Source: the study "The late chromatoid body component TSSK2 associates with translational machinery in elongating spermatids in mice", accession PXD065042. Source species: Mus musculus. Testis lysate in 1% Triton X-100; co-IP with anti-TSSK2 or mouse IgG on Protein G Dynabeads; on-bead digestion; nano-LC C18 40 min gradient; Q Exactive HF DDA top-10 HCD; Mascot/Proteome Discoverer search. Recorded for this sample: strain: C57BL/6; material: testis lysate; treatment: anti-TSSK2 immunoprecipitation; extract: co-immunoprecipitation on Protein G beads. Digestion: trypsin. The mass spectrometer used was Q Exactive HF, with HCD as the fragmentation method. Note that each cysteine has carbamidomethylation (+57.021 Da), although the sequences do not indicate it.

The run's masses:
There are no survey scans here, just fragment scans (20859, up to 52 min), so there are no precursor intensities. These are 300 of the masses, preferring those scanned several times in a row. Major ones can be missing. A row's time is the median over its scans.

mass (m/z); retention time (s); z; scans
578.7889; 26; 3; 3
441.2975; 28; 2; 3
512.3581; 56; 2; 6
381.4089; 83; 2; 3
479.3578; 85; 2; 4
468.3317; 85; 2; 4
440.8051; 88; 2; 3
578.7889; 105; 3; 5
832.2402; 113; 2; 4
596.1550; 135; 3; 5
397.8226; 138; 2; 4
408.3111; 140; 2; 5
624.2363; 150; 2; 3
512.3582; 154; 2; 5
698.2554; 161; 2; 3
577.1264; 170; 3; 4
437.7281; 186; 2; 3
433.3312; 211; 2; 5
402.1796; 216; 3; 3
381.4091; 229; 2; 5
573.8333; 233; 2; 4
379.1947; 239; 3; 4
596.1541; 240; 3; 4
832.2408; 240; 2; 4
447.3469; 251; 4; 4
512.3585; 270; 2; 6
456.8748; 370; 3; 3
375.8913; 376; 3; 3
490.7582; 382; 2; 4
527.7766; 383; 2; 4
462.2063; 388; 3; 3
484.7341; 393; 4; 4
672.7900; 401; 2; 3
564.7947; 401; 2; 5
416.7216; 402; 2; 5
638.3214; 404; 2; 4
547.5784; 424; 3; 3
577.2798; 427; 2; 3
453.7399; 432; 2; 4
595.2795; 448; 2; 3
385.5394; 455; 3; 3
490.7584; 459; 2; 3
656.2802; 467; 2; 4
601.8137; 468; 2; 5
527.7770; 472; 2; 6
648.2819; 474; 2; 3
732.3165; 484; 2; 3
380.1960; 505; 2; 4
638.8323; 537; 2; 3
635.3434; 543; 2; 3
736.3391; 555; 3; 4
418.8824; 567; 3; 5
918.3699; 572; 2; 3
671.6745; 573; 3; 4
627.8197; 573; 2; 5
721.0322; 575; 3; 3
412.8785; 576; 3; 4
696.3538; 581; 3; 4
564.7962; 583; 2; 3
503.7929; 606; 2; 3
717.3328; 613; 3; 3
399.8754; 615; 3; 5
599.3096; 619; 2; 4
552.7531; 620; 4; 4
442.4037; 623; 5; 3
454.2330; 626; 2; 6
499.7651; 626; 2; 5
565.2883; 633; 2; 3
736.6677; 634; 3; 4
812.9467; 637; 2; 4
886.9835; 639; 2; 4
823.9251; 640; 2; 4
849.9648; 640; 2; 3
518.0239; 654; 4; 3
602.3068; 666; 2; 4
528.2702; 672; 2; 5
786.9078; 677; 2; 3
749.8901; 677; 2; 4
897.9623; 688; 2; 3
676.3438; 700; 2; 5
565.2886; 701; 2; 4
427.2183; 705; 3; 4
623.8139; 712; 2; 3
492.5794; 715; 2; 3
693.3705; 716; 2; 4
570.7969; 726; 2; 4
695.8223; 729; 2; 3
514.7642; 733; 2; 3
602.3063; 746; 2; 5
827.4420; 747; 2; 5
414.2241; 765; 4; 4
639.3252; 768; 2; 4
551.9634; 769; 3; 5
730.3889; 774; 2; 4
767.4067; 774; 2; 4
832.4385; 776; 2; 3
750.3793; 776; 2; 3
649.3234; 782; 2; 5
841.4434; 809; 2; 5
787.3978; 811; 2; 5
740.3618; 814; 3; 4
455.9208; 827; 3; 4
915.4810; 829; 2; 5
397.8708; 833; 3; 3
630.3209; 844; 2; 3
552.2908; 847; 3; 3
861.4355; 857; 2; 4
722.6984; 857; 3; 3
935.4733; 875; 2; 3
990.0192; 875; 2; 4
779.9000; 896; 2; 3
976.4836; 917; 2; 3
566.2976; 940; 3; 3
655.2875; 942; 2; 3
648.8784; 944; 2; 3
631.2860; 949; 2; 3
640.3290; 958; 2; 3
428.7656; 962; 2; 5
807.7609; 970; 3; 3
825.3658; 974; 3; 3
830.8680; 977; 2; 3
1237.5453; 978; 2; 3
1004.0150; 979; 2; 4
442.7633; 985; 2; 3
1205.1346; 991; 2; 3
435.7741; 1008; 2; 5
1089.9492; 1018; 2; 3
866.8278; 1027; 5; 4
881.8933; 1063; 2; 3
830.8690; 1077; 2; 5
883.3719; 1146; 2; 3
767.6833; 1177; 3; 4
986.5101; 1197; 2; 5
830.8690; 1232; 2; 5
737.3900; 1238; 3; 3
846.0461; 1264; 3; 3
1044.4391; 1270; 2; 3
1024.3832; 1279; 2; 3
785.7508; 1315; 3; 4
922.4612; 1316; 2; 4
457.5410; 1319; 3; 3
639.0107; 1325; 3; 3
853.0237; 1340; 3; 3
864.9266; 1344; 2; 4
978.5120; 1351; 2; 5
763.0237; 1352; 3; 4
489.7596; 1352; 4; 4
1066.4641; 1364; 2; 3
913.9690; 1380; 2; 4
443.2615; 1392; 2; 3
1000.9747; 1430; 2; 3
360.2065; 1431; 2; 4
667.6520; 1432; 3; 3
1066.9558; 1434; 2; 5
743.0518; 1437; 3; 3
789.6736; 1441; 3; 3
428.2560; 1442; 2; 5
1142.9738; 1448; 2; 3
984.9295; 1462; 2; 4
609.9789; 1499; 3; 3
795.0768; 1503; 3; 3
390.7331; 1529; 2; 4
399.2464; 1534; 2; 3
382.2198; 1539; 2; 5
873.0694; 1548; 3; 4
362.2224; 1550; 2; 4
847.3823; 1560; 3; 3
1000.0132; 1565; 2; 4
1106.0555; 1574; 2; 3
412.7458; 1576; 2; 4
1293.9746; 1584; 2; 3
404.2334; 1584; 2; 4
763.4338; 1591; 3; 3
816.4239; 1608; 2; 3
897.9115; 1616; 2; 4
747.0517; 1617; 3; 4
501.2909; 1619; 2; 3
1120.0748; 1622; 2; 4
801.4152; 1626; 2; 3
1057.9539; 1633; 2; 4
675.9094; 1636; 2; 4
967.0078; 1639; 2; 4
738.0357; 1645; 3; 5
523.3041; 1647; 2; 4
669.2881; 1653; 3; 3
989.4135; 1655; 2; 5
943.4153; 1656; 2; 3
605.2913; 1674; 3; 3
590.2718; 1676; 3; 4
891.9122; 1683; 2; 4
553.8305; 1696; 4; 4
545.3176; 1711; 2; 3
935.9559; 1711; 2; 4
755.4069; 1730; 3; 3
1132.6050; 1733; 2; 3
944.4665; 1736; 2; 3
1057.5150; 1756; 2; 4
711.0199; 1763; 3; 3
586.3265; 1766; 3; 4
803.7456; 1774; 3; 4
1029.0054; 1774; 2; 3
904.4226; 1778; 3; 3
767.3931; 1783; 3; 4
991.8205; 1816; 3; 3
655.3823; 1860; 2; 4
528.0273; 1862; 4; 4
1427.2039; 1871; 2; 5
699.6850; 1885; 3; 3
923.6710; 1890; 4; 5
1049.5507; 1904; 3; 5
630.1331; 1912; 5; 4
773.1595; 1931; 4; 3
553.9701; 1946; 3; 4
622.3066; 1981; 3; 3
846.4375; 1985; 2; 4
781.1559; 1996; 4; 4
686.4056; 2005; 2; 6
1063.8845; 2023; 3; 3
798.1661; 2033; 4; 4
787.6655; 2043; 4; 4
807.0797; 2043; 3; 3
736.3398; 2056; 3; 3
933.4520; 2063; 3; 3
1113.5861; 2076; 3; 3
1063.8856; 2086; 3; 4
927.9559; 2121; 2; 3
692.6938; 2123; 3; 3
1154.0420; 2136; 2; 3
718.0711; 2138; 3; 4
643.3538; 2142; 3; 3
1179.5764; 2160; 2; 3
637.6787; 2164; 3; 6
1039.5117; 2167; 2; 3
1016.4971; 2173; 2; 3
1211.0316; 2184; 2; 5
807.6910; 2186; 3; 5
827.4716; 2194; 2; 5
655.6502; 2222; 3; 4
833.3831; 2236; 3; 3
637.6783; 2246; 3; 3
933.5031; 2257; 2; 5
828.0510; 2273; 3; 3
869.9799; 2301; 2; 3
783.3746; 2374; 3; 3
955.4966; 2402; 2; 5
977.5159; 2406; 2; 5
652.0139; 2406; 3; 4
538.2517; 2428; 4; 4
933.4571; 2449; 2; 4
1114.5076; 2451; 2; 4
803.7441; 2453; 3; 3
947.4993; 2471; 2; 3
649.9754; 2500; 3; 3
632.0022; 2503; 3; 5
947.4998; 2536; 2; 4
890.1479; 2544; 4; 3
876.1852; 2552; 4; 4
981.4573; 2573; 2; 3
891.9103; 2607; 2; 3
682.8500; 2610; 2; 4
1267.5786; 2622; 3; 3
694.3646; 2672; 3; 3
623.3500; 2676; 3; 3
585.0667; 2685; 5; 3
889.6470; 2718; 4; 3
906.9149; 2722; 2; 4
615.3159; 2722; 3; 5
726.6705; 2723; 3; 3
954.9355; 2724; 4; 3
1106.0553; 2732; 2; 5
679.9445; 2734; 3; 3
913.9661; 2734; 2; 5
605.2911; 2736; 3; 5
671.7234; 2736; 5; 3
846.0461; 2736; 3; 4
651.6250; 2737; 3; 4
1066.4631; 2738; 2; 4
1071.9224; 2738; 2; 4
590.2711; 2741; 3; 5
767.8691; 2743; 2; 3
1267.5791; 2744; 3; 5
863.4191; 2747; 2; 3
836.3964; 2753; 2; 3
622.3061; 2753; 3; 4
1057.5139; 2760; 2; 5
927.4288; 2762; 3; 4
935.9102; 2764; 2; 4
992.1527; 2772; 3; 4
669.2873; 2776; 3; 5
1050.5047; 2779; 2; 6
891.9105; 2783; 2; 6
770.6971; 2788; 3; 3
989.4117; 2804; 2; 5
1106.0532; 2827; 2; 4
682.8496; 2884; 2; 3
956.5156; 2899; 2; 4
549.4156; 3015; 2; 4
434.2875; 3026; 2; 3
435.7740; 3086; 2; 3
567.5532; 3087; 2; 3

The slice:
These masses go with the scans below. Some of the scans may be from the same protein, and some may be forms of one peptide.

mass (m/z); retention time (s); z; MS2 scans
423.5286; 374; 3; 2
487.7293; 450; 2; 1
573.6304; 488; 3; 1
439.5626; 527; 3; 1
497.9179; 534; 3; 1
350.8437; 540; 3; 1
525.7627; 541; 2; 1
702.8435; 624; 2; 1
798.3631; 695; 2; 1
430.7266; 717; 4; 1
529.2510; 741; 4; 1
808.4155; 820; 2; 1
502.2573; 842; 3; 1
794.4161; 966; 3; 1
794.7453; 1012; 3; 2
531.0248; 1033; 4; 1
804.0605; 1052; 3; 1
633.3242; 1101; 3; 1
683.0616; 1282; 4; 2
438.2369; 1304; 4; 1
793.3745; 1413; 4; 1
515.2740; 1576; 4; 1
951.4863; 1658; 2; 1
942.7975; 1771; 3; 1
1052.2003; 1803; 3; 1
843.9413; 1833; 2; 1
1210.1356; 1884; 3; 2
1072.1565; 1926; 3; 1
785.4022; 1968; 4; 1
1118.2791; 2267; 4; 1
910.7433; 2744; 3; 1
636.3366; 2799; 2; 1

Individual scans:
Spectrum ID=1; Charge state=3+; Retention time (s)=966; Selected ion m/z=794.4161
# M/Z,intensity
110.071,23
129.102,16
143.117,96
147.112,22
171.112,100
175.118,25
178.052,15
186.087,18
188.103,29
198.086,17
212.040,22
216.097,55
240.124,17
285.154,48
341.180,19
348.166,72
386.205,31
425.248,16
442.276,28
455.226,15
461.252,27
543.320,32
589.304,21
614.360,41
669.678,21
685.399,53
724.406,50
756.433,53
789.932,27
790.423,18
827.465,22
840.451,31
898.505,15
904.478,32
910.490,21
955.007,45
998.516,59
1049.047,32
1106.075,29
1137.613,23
Fragment annotation: a2 (143.117); b2 (171.112); y1 (175.118); int. AN (186.087); int. NT-28 (188.103); int. NT-18 (198.086); int. NT (216.097); b3 (285.154); int. AATP (341.180); b4 (386.205); y4-17 (425.248); y4 (442.276); b5-18 (455.226); y5 (543.320); y6 (614.360); y7 (685.399); y16(2+) (724.406); y8 (756.433); y17(2+) (789.932); y9 (827.465); y18(2+) (840.451); y10 (898.505); y19(2+) (904.478); y20(2+) (955.007); y21(2+) (998.516); y22(2+) (1049.047); y23(2+) (1106.075)
Best candidate: VANTSTQTMGPRPAAAAAAATPAVR
How sure: secure, 99%
Protein: Polyadenylate-binding protein 1 (Pabpc1, P29341)

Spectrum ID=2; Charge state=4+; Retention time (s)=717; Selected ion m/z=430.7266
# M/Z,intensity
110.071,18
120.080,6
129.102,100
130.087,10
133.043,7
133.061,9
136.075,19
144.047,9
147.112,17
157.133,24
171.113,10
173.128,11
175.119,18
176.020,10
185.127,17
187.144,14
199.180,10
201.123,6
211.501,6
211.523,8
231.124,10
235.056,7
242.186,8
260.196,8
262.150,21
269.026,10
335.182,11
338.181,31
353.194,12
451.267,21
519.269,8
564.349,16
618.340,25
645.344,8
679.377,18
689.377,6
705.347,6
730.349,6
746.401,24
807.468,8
Fragment annotation: immonium H (110.071); immonium C(cam) (133.043); immonium Y (136.075); y1 (175.119); b3-18 (335.182); y2 (338.181); b3 (353.194); y3 (451.267); y4 (564.349); y5 (679.377); y6 (807.468)
Best candidate: SKHLTGECKDLIYR
How sure: secure, 99%
Protein: Testis-specific serine/threonine-protein kinase 1 (Tssk1b, Q61241)

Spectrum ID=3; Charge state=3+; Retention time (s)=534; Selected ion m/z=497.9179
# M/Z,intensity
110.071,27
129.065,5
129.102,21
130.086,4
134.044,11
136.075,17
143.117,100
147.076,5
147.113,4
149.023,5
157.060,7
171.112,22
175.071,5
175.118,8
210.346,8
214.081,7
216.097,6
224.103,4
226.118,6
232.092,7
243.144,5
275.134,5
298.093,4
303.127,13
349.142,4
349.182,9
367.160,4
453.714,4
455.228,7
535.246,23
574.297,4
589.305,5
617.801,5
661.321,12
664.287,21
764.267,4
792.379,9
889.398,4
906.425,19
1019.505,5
Fragment annotation: int. GA (129.065); a2 (143.117); int. SS-28 (147.076); int. SS-18 (157.060); b2 (171.112); int. SS (175.071); y1 (175.118); int. SSG-18 (214.081); int. SGA (216.097); int. SSG (232.092); int. NK (243.144); int. SSGA (303.127); y3 (349.182); y8(2+) (453.714); b6-18 (455.228); y5 (535.246); y11(2+) (574.297); y12(2+) (617.801); y13(2+) (661.321); y6 (664.287); y7 (792.379); y8-17 (889.398); y8 (906.425); y9 (1019.505)
Best candidate: GLSSGAINKEGESSR
How sure: secure, 99%
Protein: Testis-specific serine/threonine-protein kinase 1 (Tssk1b, Q61241)

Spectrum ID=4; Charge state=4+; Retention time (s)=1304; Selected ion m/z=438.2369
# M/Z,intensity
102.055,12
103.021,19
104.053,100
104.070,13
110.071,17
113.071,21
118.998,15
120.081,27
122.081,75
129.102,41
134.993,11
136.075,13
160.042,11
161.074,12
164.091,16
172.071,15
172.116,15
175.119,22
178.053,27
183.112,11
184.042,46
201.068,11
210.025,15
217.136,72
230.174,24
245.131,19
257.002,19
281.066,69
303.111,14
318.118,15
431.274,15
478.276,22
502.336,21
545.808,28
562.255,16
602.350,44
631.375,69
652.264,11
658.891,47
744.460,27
Fragment annotation: immonium M (104.053); immonium F (120.081); y1 (175.119); b3 (303.111); y7(2+) (431.274); y4 (478.276); y9(2+) (545.808); y10(2+) (602.350); y11(2+) (658.891)
Best candidate: MNGMLLNDRKVFVGR
How sure: secure, 99%
Protein: Polyadenylate-binding protein 1 (Pabpc1, P29341)

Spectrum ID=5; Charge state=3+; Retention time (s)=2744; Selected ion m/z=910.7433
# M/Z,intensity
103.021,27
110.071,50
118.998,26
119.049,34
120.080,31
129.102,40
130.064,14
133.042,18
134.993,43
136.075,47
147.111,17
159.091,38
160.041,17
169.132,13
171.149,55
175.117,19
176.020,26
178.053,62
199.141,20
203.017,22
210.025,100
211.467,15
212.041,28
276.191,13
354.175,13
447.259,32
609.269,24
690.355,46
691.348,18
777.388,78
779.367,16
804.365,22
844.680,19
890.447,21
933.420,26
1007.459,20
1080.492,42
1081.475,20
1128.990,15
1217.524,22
Fragment annotation: immonium H (110.071); immonium F (120.080); immonium C(cam) (133.042); immonium Y (136.075); a2 (171.149); y1 (175.117); b2 (199.141); y10(2+) (609.269); y7 (804.365); y22(3+) (844.680); y8 (933.420); y9 (1080.492); y20(2+) (1128.990); y10 (1217.524)
Best candidate: VVCDEN(deam)GSKGYGFVHFETQEAAER
How sure: uncertain, 55%
Protein: Polyadenylate-binding protein 1 (Pabpc1, P29341), if the peptide is right

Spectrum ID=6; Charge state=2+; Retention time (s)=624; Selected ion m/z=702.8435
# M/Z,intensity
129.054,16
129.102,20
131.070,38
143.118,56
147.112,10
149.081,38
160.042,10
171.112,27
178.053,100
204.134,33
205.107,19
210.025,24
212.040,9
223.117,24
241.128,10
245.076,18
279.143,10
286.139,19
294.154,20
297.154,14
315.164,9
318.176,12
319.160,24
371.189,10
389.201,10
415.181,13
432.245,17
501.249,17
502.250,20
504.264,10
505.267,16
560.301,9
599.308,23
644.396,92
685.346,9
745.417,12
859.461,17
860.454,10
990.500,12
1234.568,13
Fragment annotation: y1-18 (129.102); a2 (143.118); y1 (147.112); b2 (171.112); y2 (204.134); b3 (286.139); int. GKE-18 (297.154); int. GKE (315.164); y3 (318.176); b4 (415.181); y5 (560.301); y7 (745.417); y8 (859.461); y9 (990.500); y11 (1234.568)
Best candidate: AVDEMNGKELNGK
How sure: secure, 99%
Protein: Polyadenylate-binding protein 1 (Pabpc1, P29341)

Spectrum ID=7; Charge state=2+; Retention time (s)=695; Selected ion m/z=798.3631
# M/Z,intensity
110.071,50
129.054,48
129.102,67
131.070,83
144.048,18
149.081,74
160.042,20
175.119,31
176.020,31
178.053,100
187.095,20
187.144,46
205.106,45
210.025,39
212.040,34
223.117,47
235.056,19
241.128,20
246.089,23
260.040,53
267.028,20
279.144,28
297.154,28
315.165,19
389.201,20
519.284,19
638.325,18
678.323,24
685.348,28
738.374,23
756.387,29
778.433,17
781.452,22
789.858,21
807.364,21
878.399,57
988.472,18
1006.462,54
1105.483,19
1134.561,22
Fragment annotation: y1 (175.119); b2 (246.089); y5 (678.323); precursor-17(2+) (789.858); y6 (807.364); y7 (878.399); y8 (1006.462); y9 (1134.561)
Best candidate: MNSEKQAEECITR
How sure: secure, 99%
Protein: Glutathione S-transferase LANCL1 (Lancl1, O89112)

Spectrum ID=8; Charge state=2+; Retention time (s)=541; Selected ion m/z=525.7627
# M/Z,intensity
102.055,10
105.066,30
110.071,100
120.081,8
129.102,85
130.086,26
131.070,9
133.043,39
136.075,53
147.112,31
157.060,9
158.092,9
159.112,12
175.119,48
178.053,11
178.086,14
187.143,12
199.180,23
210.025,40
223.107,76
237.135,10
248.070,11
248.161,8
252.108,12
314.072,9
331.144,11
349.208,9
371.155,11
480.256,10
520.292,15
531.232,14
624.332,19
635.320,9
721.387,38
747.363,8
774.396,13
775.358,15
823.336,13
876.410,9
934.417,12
Fragment annotation: immonium C(cam) (133.043); y1-17 (158.092); y1 (175.119); y4 (520.292); b4 (531.232); y5 (635.320); a6 (747.363); y6-17 (774.396); b6 (775.358); b7 (876.410); y7-17 (934.417)
Best candidate: VCRDMITR
How sure: secure, 99%
Protein: Polyadenylate-binding protein 1 (Pabpc1, P29341)

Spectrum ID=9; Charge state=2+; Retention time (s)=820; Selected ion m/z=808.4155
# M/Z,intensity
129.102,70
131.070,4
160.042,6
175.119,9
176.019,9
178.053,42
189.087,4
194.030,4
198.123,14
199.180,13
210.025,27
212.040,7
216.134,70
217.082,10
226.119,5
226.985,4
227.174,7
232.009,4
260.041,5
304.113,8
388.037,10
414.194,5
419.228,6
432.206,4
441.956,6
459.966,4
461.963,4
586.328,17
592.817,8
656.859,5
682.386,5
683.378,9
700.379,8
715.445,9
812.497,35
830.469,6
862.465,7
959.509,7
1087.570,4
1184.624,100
Fragment annotation: y1 (175.119); a2 (189.087); b2 (217.082); b3 (304.113); b4-18 (414.194); b4 (432.206); y10(2+) (592.817); y11(2+) (656.859); y12(2+) (700.379); y6 (715.445); y7 (830.469); y8 (959.509); y9 (1087.570); y10 (1184.624)
Best candidate: SESKPQEDTLQVVR
How sure: secure, 99%
Protein: Testis-specific serine/threonine-protein kinase 1 (Tssk1b, Q61241)

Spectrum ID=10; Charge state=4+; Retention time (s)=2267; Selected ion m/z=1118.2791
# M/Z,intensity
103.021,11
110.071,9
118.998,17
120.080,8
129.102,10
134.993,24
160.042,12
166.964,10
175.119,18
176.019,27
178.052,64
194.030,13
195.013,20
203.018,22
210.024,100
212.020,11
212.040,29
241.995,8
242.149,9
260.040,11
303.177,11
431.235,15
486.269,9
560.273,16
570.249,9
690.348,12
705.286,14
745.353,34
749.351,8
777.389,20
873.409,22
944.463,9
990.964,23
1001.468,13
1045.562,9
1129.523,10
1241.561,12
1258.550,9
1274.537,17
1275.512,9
Fragment annotation: immonium F (120.080); y1 (175.119); b2 (242.149); y2 (303.177); y3 (431.235); int. PFLQ (486.269); y4 (560.273); int. PGSQEA (570.249); b6 (705.286); y6 (745.353); y12-17(2+) (749.351); y7 (873.409); y17(2+) (990.964); y8 (1001.468); y9 (1129.523); y10-17 (1241.561); y10 (1258.550); b12 (1274.537)
Best candidate: LQSSECPGSQEAPFLQSLEELGTPLGAQQQEQQQGQEQQR via the M+1 peak
How sure: probable, 85%
Protein: Rho guanine nucleotide exchange factor 2 (Arhgef2, H3BJX8)

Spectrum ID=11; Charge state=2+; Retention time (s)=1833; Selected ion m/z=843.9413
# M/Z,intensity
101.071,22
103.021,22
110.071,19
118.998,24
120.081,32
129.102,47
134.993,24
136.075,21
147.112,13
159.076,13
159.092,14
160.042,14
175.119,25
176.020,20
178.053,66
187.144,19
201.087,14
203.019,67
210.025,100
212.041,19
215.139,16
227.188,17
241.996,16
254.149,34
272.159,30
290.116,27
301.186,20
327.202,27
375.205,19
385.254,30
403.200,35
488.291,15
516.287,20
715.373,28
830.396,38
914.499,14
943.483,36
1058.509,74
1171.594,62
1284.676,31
Fragment annotation: int. TG (159.076); y1 (175.119); a2 (187.144); b2 (215.139); b3-18 (254.149); b3 (272.159); int. TGM (290.116); a4 (375.205); y3 (385.254); b4 (403.200); a5 (488.291); b5 (516.287); y6 (715.373); y7 (830.396); y8 (943.483); y9 (1058.509); y10 (1171.594); y11 (1284.676)
Best candidate: ITGMLLDIDNSEPLR
How sure: secure, 99%
Protein: a variant or close relative of Polyadenylate-binding protein 1 (Pabpc1, P29341)

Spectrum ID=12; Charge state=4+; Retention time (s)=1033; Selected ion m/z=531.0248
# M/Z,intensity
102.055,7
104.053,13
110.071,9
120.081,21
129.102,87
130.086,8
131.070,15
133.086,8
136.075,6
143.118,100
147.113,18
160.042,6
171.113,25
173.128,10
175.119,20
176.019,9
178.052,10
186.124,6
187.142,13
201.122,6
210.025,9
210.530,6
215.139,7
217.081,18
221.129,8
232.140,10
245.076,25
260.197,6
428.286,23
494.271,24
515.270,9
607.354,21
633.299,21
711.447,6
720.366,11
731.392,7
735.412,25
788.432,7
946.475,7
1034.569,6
Fragment annotation: immonium E (102.055); immonium M (104.053); immonium Y (136.075); a2 (143.118); b2 (171.113); y1 (175.119); y2 (232.140); y4 (494.271); y5 (607.354); y6 (735.412); y14(2+) (788.432); y9 (1034.569)
Best candidate: AVDEMNGKELNGKQIYVGR
How sure: probable, 85%
Lower-ranked matches: AVEEMNGKDLNGKQIYVGR - outside chance, 5%
More than one sequence is compatible with the scan.
Protein: Polyadenylate-binding protein 1 (Pabpc1, P29341)

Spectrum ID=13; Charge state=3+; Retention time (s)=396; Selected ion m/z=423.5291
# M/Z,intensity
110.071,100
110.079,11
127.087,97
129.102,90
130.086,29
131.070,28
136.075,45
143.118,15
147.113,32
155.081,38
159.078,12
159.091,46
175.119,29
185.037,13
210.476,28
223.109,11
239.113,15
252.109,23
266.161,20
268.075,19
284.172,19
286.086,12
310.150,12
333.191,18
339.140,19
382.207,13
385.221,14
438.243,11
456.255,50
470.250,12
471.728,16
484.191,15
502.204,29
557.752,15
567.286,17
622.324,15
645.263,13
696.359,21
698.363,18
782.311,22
Fragment annotation: immonium H (110.071); a2 (127.087); y1-18 (129.102); y1-17 (130.086); y1 (147.113); b2 (155.081); immonium W (159.091); y2 (333.191); y3 (470.250); y8(2+) (471.728); y10(2+) (557.752); b9-17 (782.311)
Best candidate: GPGDGGSRDHWK
How sure: probable, 90%
Protein: Eukaryotic translation initiation factor 4B (Eif4b, Q8BGD9)

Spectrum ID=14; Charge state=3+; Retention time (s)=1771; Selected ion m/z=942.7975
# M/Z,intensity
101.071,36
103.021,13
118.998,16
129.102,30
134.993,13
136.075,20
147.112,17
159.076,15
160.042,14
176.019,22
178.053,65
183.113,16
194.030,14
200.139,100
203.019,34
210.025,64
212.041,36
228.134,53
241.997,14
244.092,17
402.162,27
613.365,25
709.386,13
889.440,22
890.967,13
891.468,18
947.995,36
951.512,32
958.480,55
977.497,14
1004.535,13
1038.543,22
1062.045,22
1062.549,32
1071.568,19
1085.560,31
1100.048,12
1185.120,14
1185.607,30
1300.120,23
Fragment annotation: immonium Q (101.071); y1-18 (129.102); y1 (147.112); a2 (200.139); b2 (228.134); y9 (951.512); y10 (1038.543); y19(2+) (1100.048); y11 (1185.607); y23(2+) (1300.120)
Best candidate: NLDDGIDDERLQKEFSPFGTITSTK
How sure: probable, 90%
Protein: a variant or close relative of Polyadenylate-binding protein 1 (Pabpc1, P29341)

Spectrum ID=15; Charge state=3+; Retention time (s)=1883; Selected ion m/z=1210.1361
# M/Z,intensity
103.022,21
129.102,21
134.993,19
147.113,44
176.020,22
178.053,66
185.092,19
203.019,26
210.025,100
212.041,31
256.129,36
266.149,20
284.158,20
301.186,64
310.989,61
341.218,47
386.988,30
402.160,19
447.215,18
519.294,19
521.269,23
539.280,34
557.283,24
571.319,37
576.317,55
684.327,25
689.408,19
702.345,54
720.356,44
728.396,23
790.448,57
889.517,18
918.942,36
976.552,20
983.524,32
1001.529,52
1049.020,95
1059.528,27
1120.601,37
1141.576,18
Fragment annotation: -
Best candidate: no peptide assigned

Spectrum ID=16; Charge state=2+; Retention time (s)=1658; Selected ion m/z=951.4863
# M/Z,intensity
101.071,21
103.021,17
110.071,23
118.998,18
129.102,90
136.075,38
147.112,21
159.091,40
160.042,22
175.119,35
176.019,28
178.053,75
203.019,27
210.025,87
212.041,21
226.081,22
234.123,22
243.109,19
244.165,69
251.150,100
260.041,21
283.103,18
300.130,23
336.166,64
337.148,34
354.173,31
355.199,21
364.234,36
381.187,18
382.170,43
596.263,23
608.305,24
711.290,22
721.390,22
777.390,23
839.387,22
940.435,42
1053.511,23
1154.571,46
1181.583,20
Fragment annotation: immonium Q (101.071); immonium H (110.071); y1-18 (129.102); y1 (147.112); immonium W (159.091); y2 (244.165); b2 (251.150); y3-17 (355.199); b3 (364.234); b5 (608.305); b6 (721.390); y9 (1181.583)
Best candidate: LHIDEILNHCWVQPK
How sure: probable, 90%
Protein: Testis-specific serine/threonine-protein kinase 1 (Tssk1b, Q61241)

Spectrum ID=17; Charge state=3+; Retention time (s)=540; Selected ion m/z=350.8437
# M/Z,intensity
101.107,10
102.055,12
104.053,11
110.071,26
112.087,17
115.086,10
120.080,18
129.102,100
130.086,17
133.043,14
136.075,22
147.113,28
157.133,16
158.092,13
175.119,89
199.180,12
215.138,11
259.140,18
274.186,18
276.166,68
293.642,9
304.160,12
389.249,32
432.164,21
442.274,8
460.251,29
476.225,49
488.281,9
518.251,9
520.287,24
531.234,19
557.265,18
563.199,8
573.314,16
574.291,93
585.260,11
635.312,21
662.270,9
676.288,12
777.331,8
The same neutral mass as scan 8, at another charge and at about the same time. Shared peaks include scan 8's b4, y1, y4 and y5.
Fragment annotation: immonium M (104.053); immonium R-17 (112.087); immonium C(cam) (133.043); y1-17 (158.092); y1 (175.119); y2-17 (259.140); y2 (276.166); y3 (389.249); int. CRD (432.164); y7(2+) (476.225); y4 (520.287); b4 (531.234); int. CRDM (563.199); y5 (635.312); b5 (662.270)
Best candidate: VCRDMITR
How sure: secure, 99%
Protein: Polyadenylate-binding protein 1 (Pabpc1, P29341)

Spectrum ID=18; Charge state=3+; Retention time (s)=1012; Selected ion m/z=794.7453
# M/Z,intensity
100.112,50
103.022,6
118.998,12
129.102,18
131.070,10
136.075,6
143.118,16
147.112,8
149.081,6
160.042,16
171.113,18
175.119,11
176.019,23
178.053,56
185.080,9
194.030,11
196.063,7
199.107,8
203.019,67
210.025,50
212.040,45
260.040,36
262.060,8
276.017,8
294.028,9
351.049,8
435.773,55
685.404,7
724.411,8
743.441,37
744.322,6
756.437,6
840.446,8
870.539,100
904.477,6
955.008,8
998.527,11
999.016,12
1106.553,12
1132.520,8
Against scan 1, this peptide measures about 0.99 Da heavier. Shared peaks include scan 1's y1, y7, y8, y16(2+), y18(2+), y19(2+), y20(2+) and y21(2+). Moved by the same mass, divided by the ion's charge: scan 1's y23(2+) to 1106.553.
Fragment annotation: a2 (143.118); b2 (171.113); y1 (175.119); y7 (685.404); y16(2+) (724.411); y8 (756.437); y18(2+) (840.446); y19(2+) (904.477); y20(2+) (955.008); y21(2+) (998.527); y23(2+) (1106.553)
Best candidate: VAN(deam)TSTQTMGPRPAAAAAAATPAVR
How sure: favoured, 75%
Protein: Polyadenylate-binding protein 1 (Pabpc1, P29341), if the peptide is right

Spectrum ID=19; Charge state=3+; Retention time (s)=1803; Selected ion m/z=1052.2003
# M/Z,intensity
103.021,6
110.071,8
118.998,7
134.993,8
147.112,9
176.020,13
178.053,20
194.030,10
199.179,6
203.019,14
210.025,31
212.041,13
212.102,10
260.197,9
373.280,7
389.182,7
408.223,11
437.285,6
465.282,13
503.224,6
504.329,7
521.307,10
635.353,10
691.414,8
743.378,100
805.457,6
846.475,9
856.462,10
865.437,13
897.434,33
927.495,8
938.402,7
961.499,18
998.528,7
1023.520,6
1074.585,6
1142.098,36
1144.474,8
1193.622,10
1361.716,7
Fragment annotation: int. PYQ (389.182); int. VPNP (408.223); int. NPYQ (503.224); int. PNPVI (521.307); int. PNPVIN (635.353); b7 (691.414); y6 (743.378); b8 (805.457); y7 (856.462); y16-64(2+) (865.437); y16(2+) (897.434); y8 (927.495); y9 (998.528); b11 (1193.622); b13 (1361.716)
Best candidate: AVPNPVINPYQPAPPSGYFM(ox)AAIPQTQNR
How sure: probable, 90%
Protein: Polyadenylate-binding protein 1 (Pabpc1, P29341)

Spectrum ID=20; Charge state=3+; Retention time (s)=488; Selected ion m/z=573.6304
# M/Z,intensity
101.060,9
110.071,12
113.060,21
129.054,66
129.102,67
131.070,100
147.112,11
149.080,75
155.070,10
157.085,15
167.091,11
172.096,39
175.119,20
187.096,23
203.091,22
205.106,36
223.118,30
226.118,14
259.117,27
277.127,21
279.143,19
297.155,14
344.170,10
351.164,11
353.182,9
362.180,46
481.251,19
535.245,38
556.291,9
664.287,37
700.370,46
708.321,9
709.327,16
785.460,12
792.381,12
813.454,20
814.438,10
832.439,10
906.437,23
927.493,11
Compared with scan 3, this peptide measures about 227.14 Da heavier. Recurring here: scan 3's y1, y5, y6 and y7.
Fragment annotation: y1 (175.119); y5 (535.245); y6 (664.287); b8 (700.370); a9 (785.460); y7 (792.381); b9 (813.454); b10 (927.493)
Best candidate: ARGLSSGAINKEGESSR
How sure: probable, 90%
Protein: Testis-specific serine/threonine-protein kinase 1 (Tssk1b, Q61241)

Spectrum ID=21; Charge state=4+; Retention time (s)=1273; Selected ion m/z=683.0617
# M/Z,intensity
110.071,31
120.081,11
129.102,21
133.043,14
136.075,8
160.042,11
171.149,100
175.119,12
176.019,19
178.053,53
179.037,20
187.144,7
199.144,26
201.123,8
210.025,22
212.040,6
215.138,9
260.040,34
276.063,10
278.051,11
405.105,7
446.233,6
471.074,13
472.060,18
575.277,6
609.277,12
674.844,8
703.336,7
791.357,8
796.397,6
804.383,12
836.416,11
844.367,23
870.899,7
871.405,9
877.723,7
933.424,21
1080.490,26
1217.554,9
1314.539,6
Fragment annotation: immonium H (110.071); immonium F (120.081); immonium C(cam) (133.043); immonium Y (136.075); a2 (171.149); y1 (175.119); b2 (199.144); int. CD (276.063); int. CDE (405.105); y4 (446.233); y5 (575.277); y10(2+) (609.277); y6 (703.336); y7 (804.383); y22(3+) (844.367); y15(2+) (870.899); y15(2+) 13C (871.405); y8 (933.424); y9 (1080.490); y10 (1217.554)
Best candidate: VVCDENGSKGYGFVHFETQEAAER
How sure: probable, 90%
Protein: Polyadenylate-binding protein 1 (Pabpc1, P29341)

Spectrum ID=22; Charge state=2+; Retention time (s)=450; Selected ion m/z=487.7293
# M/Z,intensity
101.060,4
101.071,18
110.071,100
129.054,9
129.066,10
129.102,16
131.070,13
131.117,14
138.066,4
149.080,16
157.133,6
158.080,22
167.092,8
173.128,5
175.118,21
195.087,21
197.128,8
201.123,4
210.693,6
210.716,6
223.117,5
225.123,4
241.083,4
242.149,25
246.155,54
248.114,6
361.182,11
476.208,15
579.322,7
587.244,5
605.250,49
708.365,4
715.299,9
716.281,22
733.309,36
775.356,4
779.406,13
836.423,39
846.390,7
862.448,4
Fragment annotation: a2 (101.071); b2 (129.066); y1 (175.118); b3 (242.149); y2 (246.155); y3 (361.182); y4 (476.208); y5-18 (587.244); y5 (605.250); y6-18 (715.299); y6-17 (716.281); y6 (733.309); y7 (846.390)
Best candidate: GALQEDDAR
How sure: secure, 99%
Protein: Testis-specific serine/threonine-protein kinase 1 (Tssk1b, Q61241)

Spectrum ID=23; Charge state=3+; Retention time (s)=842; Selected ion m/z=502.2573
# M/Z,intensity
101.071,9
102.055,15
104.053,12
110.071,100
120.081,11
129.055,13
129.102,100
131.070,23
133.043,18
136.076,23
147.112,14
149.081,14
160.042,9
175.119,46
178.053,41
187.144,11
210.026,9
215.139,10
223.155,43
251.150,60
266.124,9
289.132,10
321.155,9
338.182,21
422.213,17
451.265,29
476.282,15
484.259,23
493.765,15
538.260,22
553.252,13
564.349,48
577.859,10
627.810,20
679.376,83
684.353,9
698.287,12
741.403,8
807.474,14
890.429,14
Relative to scan 2, this peptide measures about 215.13 Da lighter. Recurring here: scan 2's y1, y2, y3, y4, y5 and y6.
Fragment annotation: immonium E (102.055); immonium H (110.071); immonium C(cam) (133.043); immonium Y (136.076); y1 (175.119); int. LT-28 (187.144); int. LT (215.139); a2 (223.155); b2 (251.150); int. CK (289.132); y2-17 (321.155); y2 (338.182); y3 (451.265); y7(2+) (484.259); b5 (538.260); y4 (564.349); y10(2+) (627.810); y5 (679.376); y11(2+) (684.353); b6 (698.287); y6 (807.474)
Best candidate: HLTGECKDLIYR
How sure: secure, 99%
Protein: Testis-specific serine/threonine-protein kinase 1 (Tssk1b, Q61241)

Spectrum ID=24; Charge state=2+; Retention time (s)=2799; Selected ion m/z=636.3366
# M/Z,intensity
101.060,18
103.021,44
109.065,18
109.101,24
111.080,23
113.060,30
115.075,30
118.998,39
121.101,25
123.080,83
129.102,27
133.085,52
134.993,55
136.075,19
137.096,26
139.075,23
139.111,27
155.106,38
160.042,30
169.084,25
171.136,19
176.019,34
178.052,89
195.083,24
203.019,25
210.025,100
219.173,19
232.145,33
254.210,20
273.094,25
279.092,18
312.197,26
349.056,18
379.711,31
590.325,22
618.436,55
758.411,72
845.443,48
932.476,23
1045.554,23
Fragment annotation: -
Best candidate: no confident match

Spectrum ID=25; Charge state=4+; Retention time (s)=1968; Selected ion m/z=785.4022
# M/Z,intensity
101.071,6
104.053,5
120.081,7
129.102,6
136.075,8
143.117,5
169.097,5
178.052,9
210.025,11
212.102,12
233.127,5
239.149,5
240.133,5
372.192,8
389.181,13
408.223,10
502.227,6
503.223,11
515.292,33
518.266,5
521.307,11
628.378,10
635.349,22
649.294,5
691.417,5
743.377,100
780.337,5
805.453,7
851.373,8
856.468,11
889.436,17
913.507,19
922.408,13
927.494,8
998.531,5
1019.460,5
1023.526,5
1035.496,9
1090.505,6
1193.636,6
Relative to scan 19, this peptide measures about 16.00 Da lighter. Shared peaks include that scan's b7, b8, b11, y6, y7, y8 and y9. Moved by the same mass, divided by the ion's charge: scan 19's y16(2+) to 889.436.
Fragment annotation: immonium Q (101.071); immonium M (104.053); immonium F (120.081); immonium Y (136.075); a2 (143.117); int. PA (169.097); int. PN (212.102); y6(2+) (372.192); int. PYQ (389.181); int. VPNP (408.223); int. PPSGY (502.227); int. NPYQ (503.223); y4 (518.266); int. PNPVI (521.307); int. PNPVIN (635.349); int. PPSGYF (649.294); b7 (691.417); y6 (743.377); b8 (805.453); y7 (856.468); y16(2+) (889.436); y8 (927.494); y9 (998.531); b11 (1193.636)
Best candidate: AVPNPVINPYQPAPPSGYFMAAIPQTQNR
How sure: probable, 90%
Protein: Polyadenylate-binding protein 1 (Pabpc1, P29341)

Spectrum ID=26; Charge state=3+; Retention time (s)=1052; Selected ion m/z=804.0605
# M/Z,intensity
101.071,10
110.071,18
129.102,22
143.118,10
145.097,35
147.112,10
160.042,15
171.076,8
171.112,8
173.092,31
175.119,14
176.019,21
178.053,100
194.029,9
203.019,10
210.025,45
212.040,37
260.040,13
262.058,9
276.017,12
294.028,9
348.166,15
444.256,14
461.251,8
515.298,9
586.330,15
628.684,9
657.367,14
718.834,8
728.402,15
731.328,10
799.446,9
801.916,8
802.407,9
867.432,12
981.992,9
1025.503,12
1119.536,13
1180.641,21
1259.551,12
Fragment annotation: immonium Q (101.071); immonium H (110.071); a2 (145.097); b2 (173.092); y1 (175.119); y4 (444.256); y5 (515.298); y6 (586.330); y7 (657.367); y8 (728.402); y9 (799.446); y18(2+) (801.916); y19(2+) (867.432); y21(2+) (981.992); y22(2+) (1025.503); y24(2+) (1119.536); y14 (1180.641)
Best candidate: TASTSTQMMGPHPAAAAAAAAAPATR
How sure: secure, 99%
Protein: a variant or close relative of Polyadenylate-binding protein 1 (Pabpc1, P29341)

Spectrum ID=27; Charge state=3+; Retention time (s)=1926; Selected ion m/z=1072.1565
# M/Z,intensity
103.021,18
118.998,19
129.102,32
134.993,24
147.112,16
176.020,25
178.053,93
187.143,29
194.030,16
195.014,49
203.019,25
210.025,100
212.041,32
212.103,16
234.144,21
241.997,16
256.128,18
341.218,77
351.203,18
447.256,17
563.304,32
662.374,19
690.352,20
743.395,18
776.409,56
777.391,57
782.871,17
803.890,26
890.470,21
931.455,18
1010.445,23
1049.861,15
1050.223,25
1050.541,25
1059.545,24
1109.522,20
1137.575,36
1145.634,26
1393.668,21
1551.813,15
Fragment annotation: y1-18 (129.102); y1 (147.112); y2 (234.144); y5 (563.304); y6 (662.374); y15(2+) (803.890); b9 (931.455); y10 (1137.575)
Best candidate: AVSMSDINLLSDCSDPNGNSPQSYVTDLSK
How sure: uncertain, 60%
Protein: Rho guanine nucleotide exchange factor 2 (Arhgef2, H3BJX8), if the peptide is right

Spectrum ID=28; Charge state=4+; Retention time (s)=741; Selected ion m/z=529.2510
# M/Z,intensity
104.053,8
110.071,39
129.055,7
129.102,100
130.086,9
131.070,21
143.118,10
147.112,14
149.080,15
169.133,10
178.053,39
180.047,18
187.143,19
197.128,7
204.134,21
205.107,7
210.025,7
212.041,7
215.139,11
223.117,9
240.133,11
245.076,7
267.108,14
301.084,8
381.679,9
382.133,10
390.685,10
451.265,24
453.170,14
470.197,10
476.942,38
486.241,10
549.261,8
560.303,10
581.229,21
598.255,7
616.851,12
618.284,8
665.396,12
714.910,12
Compared with scan 6, the neutral mass is about 709.30 Da heavier. Recurring here: scan 6's y1, y2 and y5.
Fragment annotation: immonium M (104.053); immonium H (110.071); y1-18 (129.102); y1-17 (130.086); y1 (147.112); y2 (204.134); b2 (267.108); b7-18(2+) (381.679); b3 (382.133); b7(2+) (390.685); b4 (453.170); y5 (560.303); b5 (581.229); y11(2+) (618.284)
Best candidate: HEDAQKAVDEMN(deam)GKELNGK
How sure: favoured, 75%
Lower-ranked matches: HEDAQKAVDEMNGKELN(deam)GK - outside chance, 10%
These differ only in where the modification sits.
Protein: Polyadenylate-binding protein 1 (Pabpc1, P29341)

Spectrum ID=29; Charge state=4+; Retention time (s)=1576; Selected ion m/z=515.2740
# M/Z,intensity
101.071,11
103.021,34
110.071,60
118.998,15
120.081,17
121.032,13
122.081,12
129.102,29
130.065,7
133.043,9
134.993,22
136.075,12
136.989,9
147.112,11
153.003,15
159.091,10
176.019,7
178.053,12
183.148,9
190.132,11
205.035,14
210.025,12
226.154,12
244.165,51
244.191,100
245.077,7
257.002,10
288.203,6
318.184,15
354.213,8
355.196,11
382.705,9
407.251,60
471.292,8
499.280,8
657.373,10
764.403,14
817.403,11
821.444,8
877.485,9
Relative to scan 16, the neutral mass is about 156.11 Da heavier. Recurring here: scan 16's y1 and y2. Moved by the same mass: that scan's b2 to 407.251 (b3 here), b5 to 764.403 (b6 here), b6 to 877.485 (b7 here).
Fragment annotation: immonium Q (101.071); immonium H (110.071); y1-18 (129.102); immonium C(cam) (133.043); y1 (147.112); immonium W (159.091); y2-18 (226.154); y2 (244.165); b5(2+) (318.184); y3-18 (354.213); y3-17 (355.196); b6(2+) (382.705); b3 (407.251); y4 (471.292); y5 (657.373); b6 (764.403); y6 (817.403); b7 (877.485)
Best candidate: RLHIDEILNHCWVQPK
How sure: secure, 99%
Protein: Testis-specific serine/threonine-protein kinase 1 (Tssk1b, Q61241)

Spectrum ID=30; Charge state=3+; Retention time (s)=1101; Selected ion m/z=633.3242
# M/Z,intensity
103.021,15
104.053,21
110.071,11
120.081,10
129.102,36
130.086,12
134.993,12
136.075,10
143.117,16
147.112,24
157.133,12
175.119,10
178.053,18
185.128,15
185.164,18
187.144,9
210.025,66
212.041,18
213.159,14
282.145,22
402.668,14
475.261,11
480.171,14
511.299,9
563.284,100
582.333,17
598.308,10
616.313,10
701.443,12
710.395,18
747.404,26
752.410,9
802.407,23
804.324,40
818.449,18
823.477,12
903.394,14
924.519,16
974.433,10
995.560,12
Fragment annotation: immonium H (110.071); y1-18 (129.102); y1-17 (130.086); y1 (147.112); b7(2+) (402.668); y4 (511.299); y5 (582.333); y6 (710.395); b7 (804.324); y7 (823.477); b8 (903.394); y8 (924.519); b9 (974.433); y9 (995.560)
Best candidate: CSRAEEAVATLQAHQVK
How sure: secure, 99%
Protein: a variant or close relative of Polyadenylate-binding protein 1 (Pabpc1, P29341)

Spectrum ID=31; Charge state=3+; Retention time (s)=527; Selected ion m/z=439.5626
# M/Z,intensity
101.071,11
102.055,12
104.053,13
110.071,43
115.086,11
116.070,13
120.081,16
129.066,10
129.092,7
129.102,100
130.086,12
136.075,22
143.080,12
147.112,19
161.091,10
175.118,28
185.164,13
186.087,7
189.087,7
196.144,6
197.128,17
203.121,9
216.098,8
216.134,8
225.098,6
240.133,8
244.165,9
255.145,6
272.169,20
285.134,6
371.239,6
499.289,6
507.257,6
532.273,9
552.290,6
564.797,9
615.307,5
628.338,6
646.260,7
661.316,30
Fragment annotation: immonium Q (101.071); immonium M (104.053); a2 (161.091); y1 (175.118); b2 (189.087); y2-17 (255.145); y2 (272.169); y3 (371.239); y4 (499.289); y10(2+) (564.797)
Best candidate: STMRPASSQVPR
How sure: probable, 90%
Protein: Polyadenylate-binding protein 1 (Pabpc1, P29341)

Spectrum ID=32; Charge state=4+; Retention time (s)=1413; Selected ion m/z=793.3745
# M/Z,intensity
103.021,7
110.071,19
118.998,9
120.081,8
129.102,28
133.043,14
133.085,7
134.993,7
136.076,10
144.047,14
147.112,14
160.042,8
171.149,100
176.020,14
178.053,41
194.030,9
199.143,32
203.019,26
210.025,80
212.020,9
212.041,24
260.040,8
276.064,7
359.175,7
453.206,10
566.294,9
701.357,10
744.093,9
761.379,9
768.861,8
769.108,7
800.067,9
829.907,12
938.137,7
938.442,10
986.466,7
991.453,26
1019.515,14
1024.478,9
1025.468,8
Compared with scan 21, this peptide measures about 441.25 Da heavier. The peaks in common include scan 21's b2. Moved by the same mass, divided by the ion's charge: scan 21's y10(2+) to 829.907 (y14(2+) here), y22(3+) to 991.453 (y26(3+) here).
Fragment annotation: immonium H (110.071); immonium F (120.081); y1-18 (129.102); immonium C(cam) (133.043); immonium Y (136.076); y1 (147.112); a2 (171.149); b2 (199.143); b3 (359.175); y13(2+) (761.379); y14(2+) (829.907); y26(3+) (991.453); y27(3+) (1024.478)
Best candidate: VVCDENGSKGYGFVHFETQEAAERAIEK
How sure: uncertain, 60%
Protein: Polyadenylate-binding protein 1 (Pabpc1, P29341), if the peptide is right

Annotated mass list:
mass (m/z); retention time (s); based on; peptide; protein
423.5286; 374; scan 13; GPGDGGSRDHWK; Eif4b
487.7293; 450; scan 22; GALQEDDAR; Tssk1b
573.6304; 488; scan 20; ARGLSSGAINKEGESSR; Tssk1b
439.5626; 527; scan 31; STMRPASSQVPR; Pabpc1
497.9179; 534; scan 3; GLSSGAINKEGESSR; Tssk1b
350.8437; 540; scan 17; VCRDMITR; Pabpc1
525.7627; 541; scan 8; VCRDMITR; Pabpc1
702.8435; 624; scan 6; AVDEMNGKELNGK; Pabpc1
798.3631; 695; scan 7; MNSEKQAEECITR; Lancl1
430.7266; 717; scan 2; SKHLTGECKDLIYR; Tssk1b
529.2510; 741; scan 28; HEDAQKAVDEMN(deam)GKELNGK (site uncertain); Pabpc1
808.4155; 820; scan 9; SESKPQEDTLQVVR; Tssk1b
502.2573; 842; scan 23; HLTGECKDLIYR; Tssk1b
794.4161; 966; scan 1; VANTSTQTMGPRPAAAAAAATPAVR; Pabpc1
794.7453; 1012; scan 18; VAN(deam)TSTQTMGPRPAAAAAAATPAVR (uncertain); Pabpc1, if the peptide is right
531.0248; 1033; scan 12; AVDEMNGKELNGKQIYVGR; Pabpc1
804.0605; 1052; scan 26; TASTSTQMMGPHPAAAAAAAAAPATR; a variant or close relative of Pabpc1
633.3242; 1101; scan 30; CSRAEEAVATLQAHQVK; a variant or close relative of Pabpc1
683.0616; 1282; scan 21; VVCDENGSKGYGFVHFETQEAAER; Pabpc1
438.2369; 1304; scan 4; MNGMLLNDRKVFVGR; Pabpc1
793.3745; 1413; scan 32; VVCDENGSKGYGFVHFETQEAAERAIEK (uncertain); Pabpc1, if the peptide is right
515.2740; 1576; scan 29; RLHIDEILNHCWVQPK; Tssk1b
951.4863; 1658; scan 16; LHIDEILNHCWVQPK; Tssk1b
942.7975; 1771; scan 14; NLDDGIDDERLQKEFSPFGTITSTK; a variant or close relative of Pabpc1
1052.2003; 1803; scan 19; AVPNPVINPYQPAPPSGYFM(ox)AAIPQTQNR; Pabpc1
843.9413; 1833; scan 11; ITGMLLDIDNSEPLR; a variant or close relative of Pabpc1
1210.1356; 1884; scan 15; not assigned; -
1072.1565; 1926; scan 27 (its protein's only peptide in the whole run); AVSMSDINLLSDCSDPNGNSPQSYVTDLSK (uncertain); Arhgef2, if the peptide is right (rests on one peptide)
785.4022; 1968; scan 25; AVPNPVINPYQPAPPSGYFMAAIPQTQNR; Pabpc1
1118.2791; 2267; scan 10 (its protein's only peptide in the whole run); LQSSECPGSQEAPFLQSLEELGTPLGAQQQEQQQGQEQQR via the M+1 peak; Arhgef2 (rests on one peptide)
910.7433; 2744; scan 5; VVCDEN(deam)GSKGYGFVHFETQEAAER (uncertain); Pabpc1, if the peptide is right
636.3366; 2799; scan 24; not assigned; -

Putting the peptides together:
- Scans 1, 4, 6, 8, 11, 12, 14, 17, 19, 21, 25, 26, 28, 30 and 31: 13 peptides of Polyadenylate-binding protein 1 (Pabpc1, P29341) or of its close relatives. Scans 5, 18 and 32 may belong here too.
- Scans 2, 3, 9, 16, 20, 22, 23 and 29: 8 peptides of Testis-specific serine/threonine-protein kinase 1 (Tssk1b, Q61241). These scans cover residues 106-114, 238-251, 260-292 and 324-337 of its 365 residues.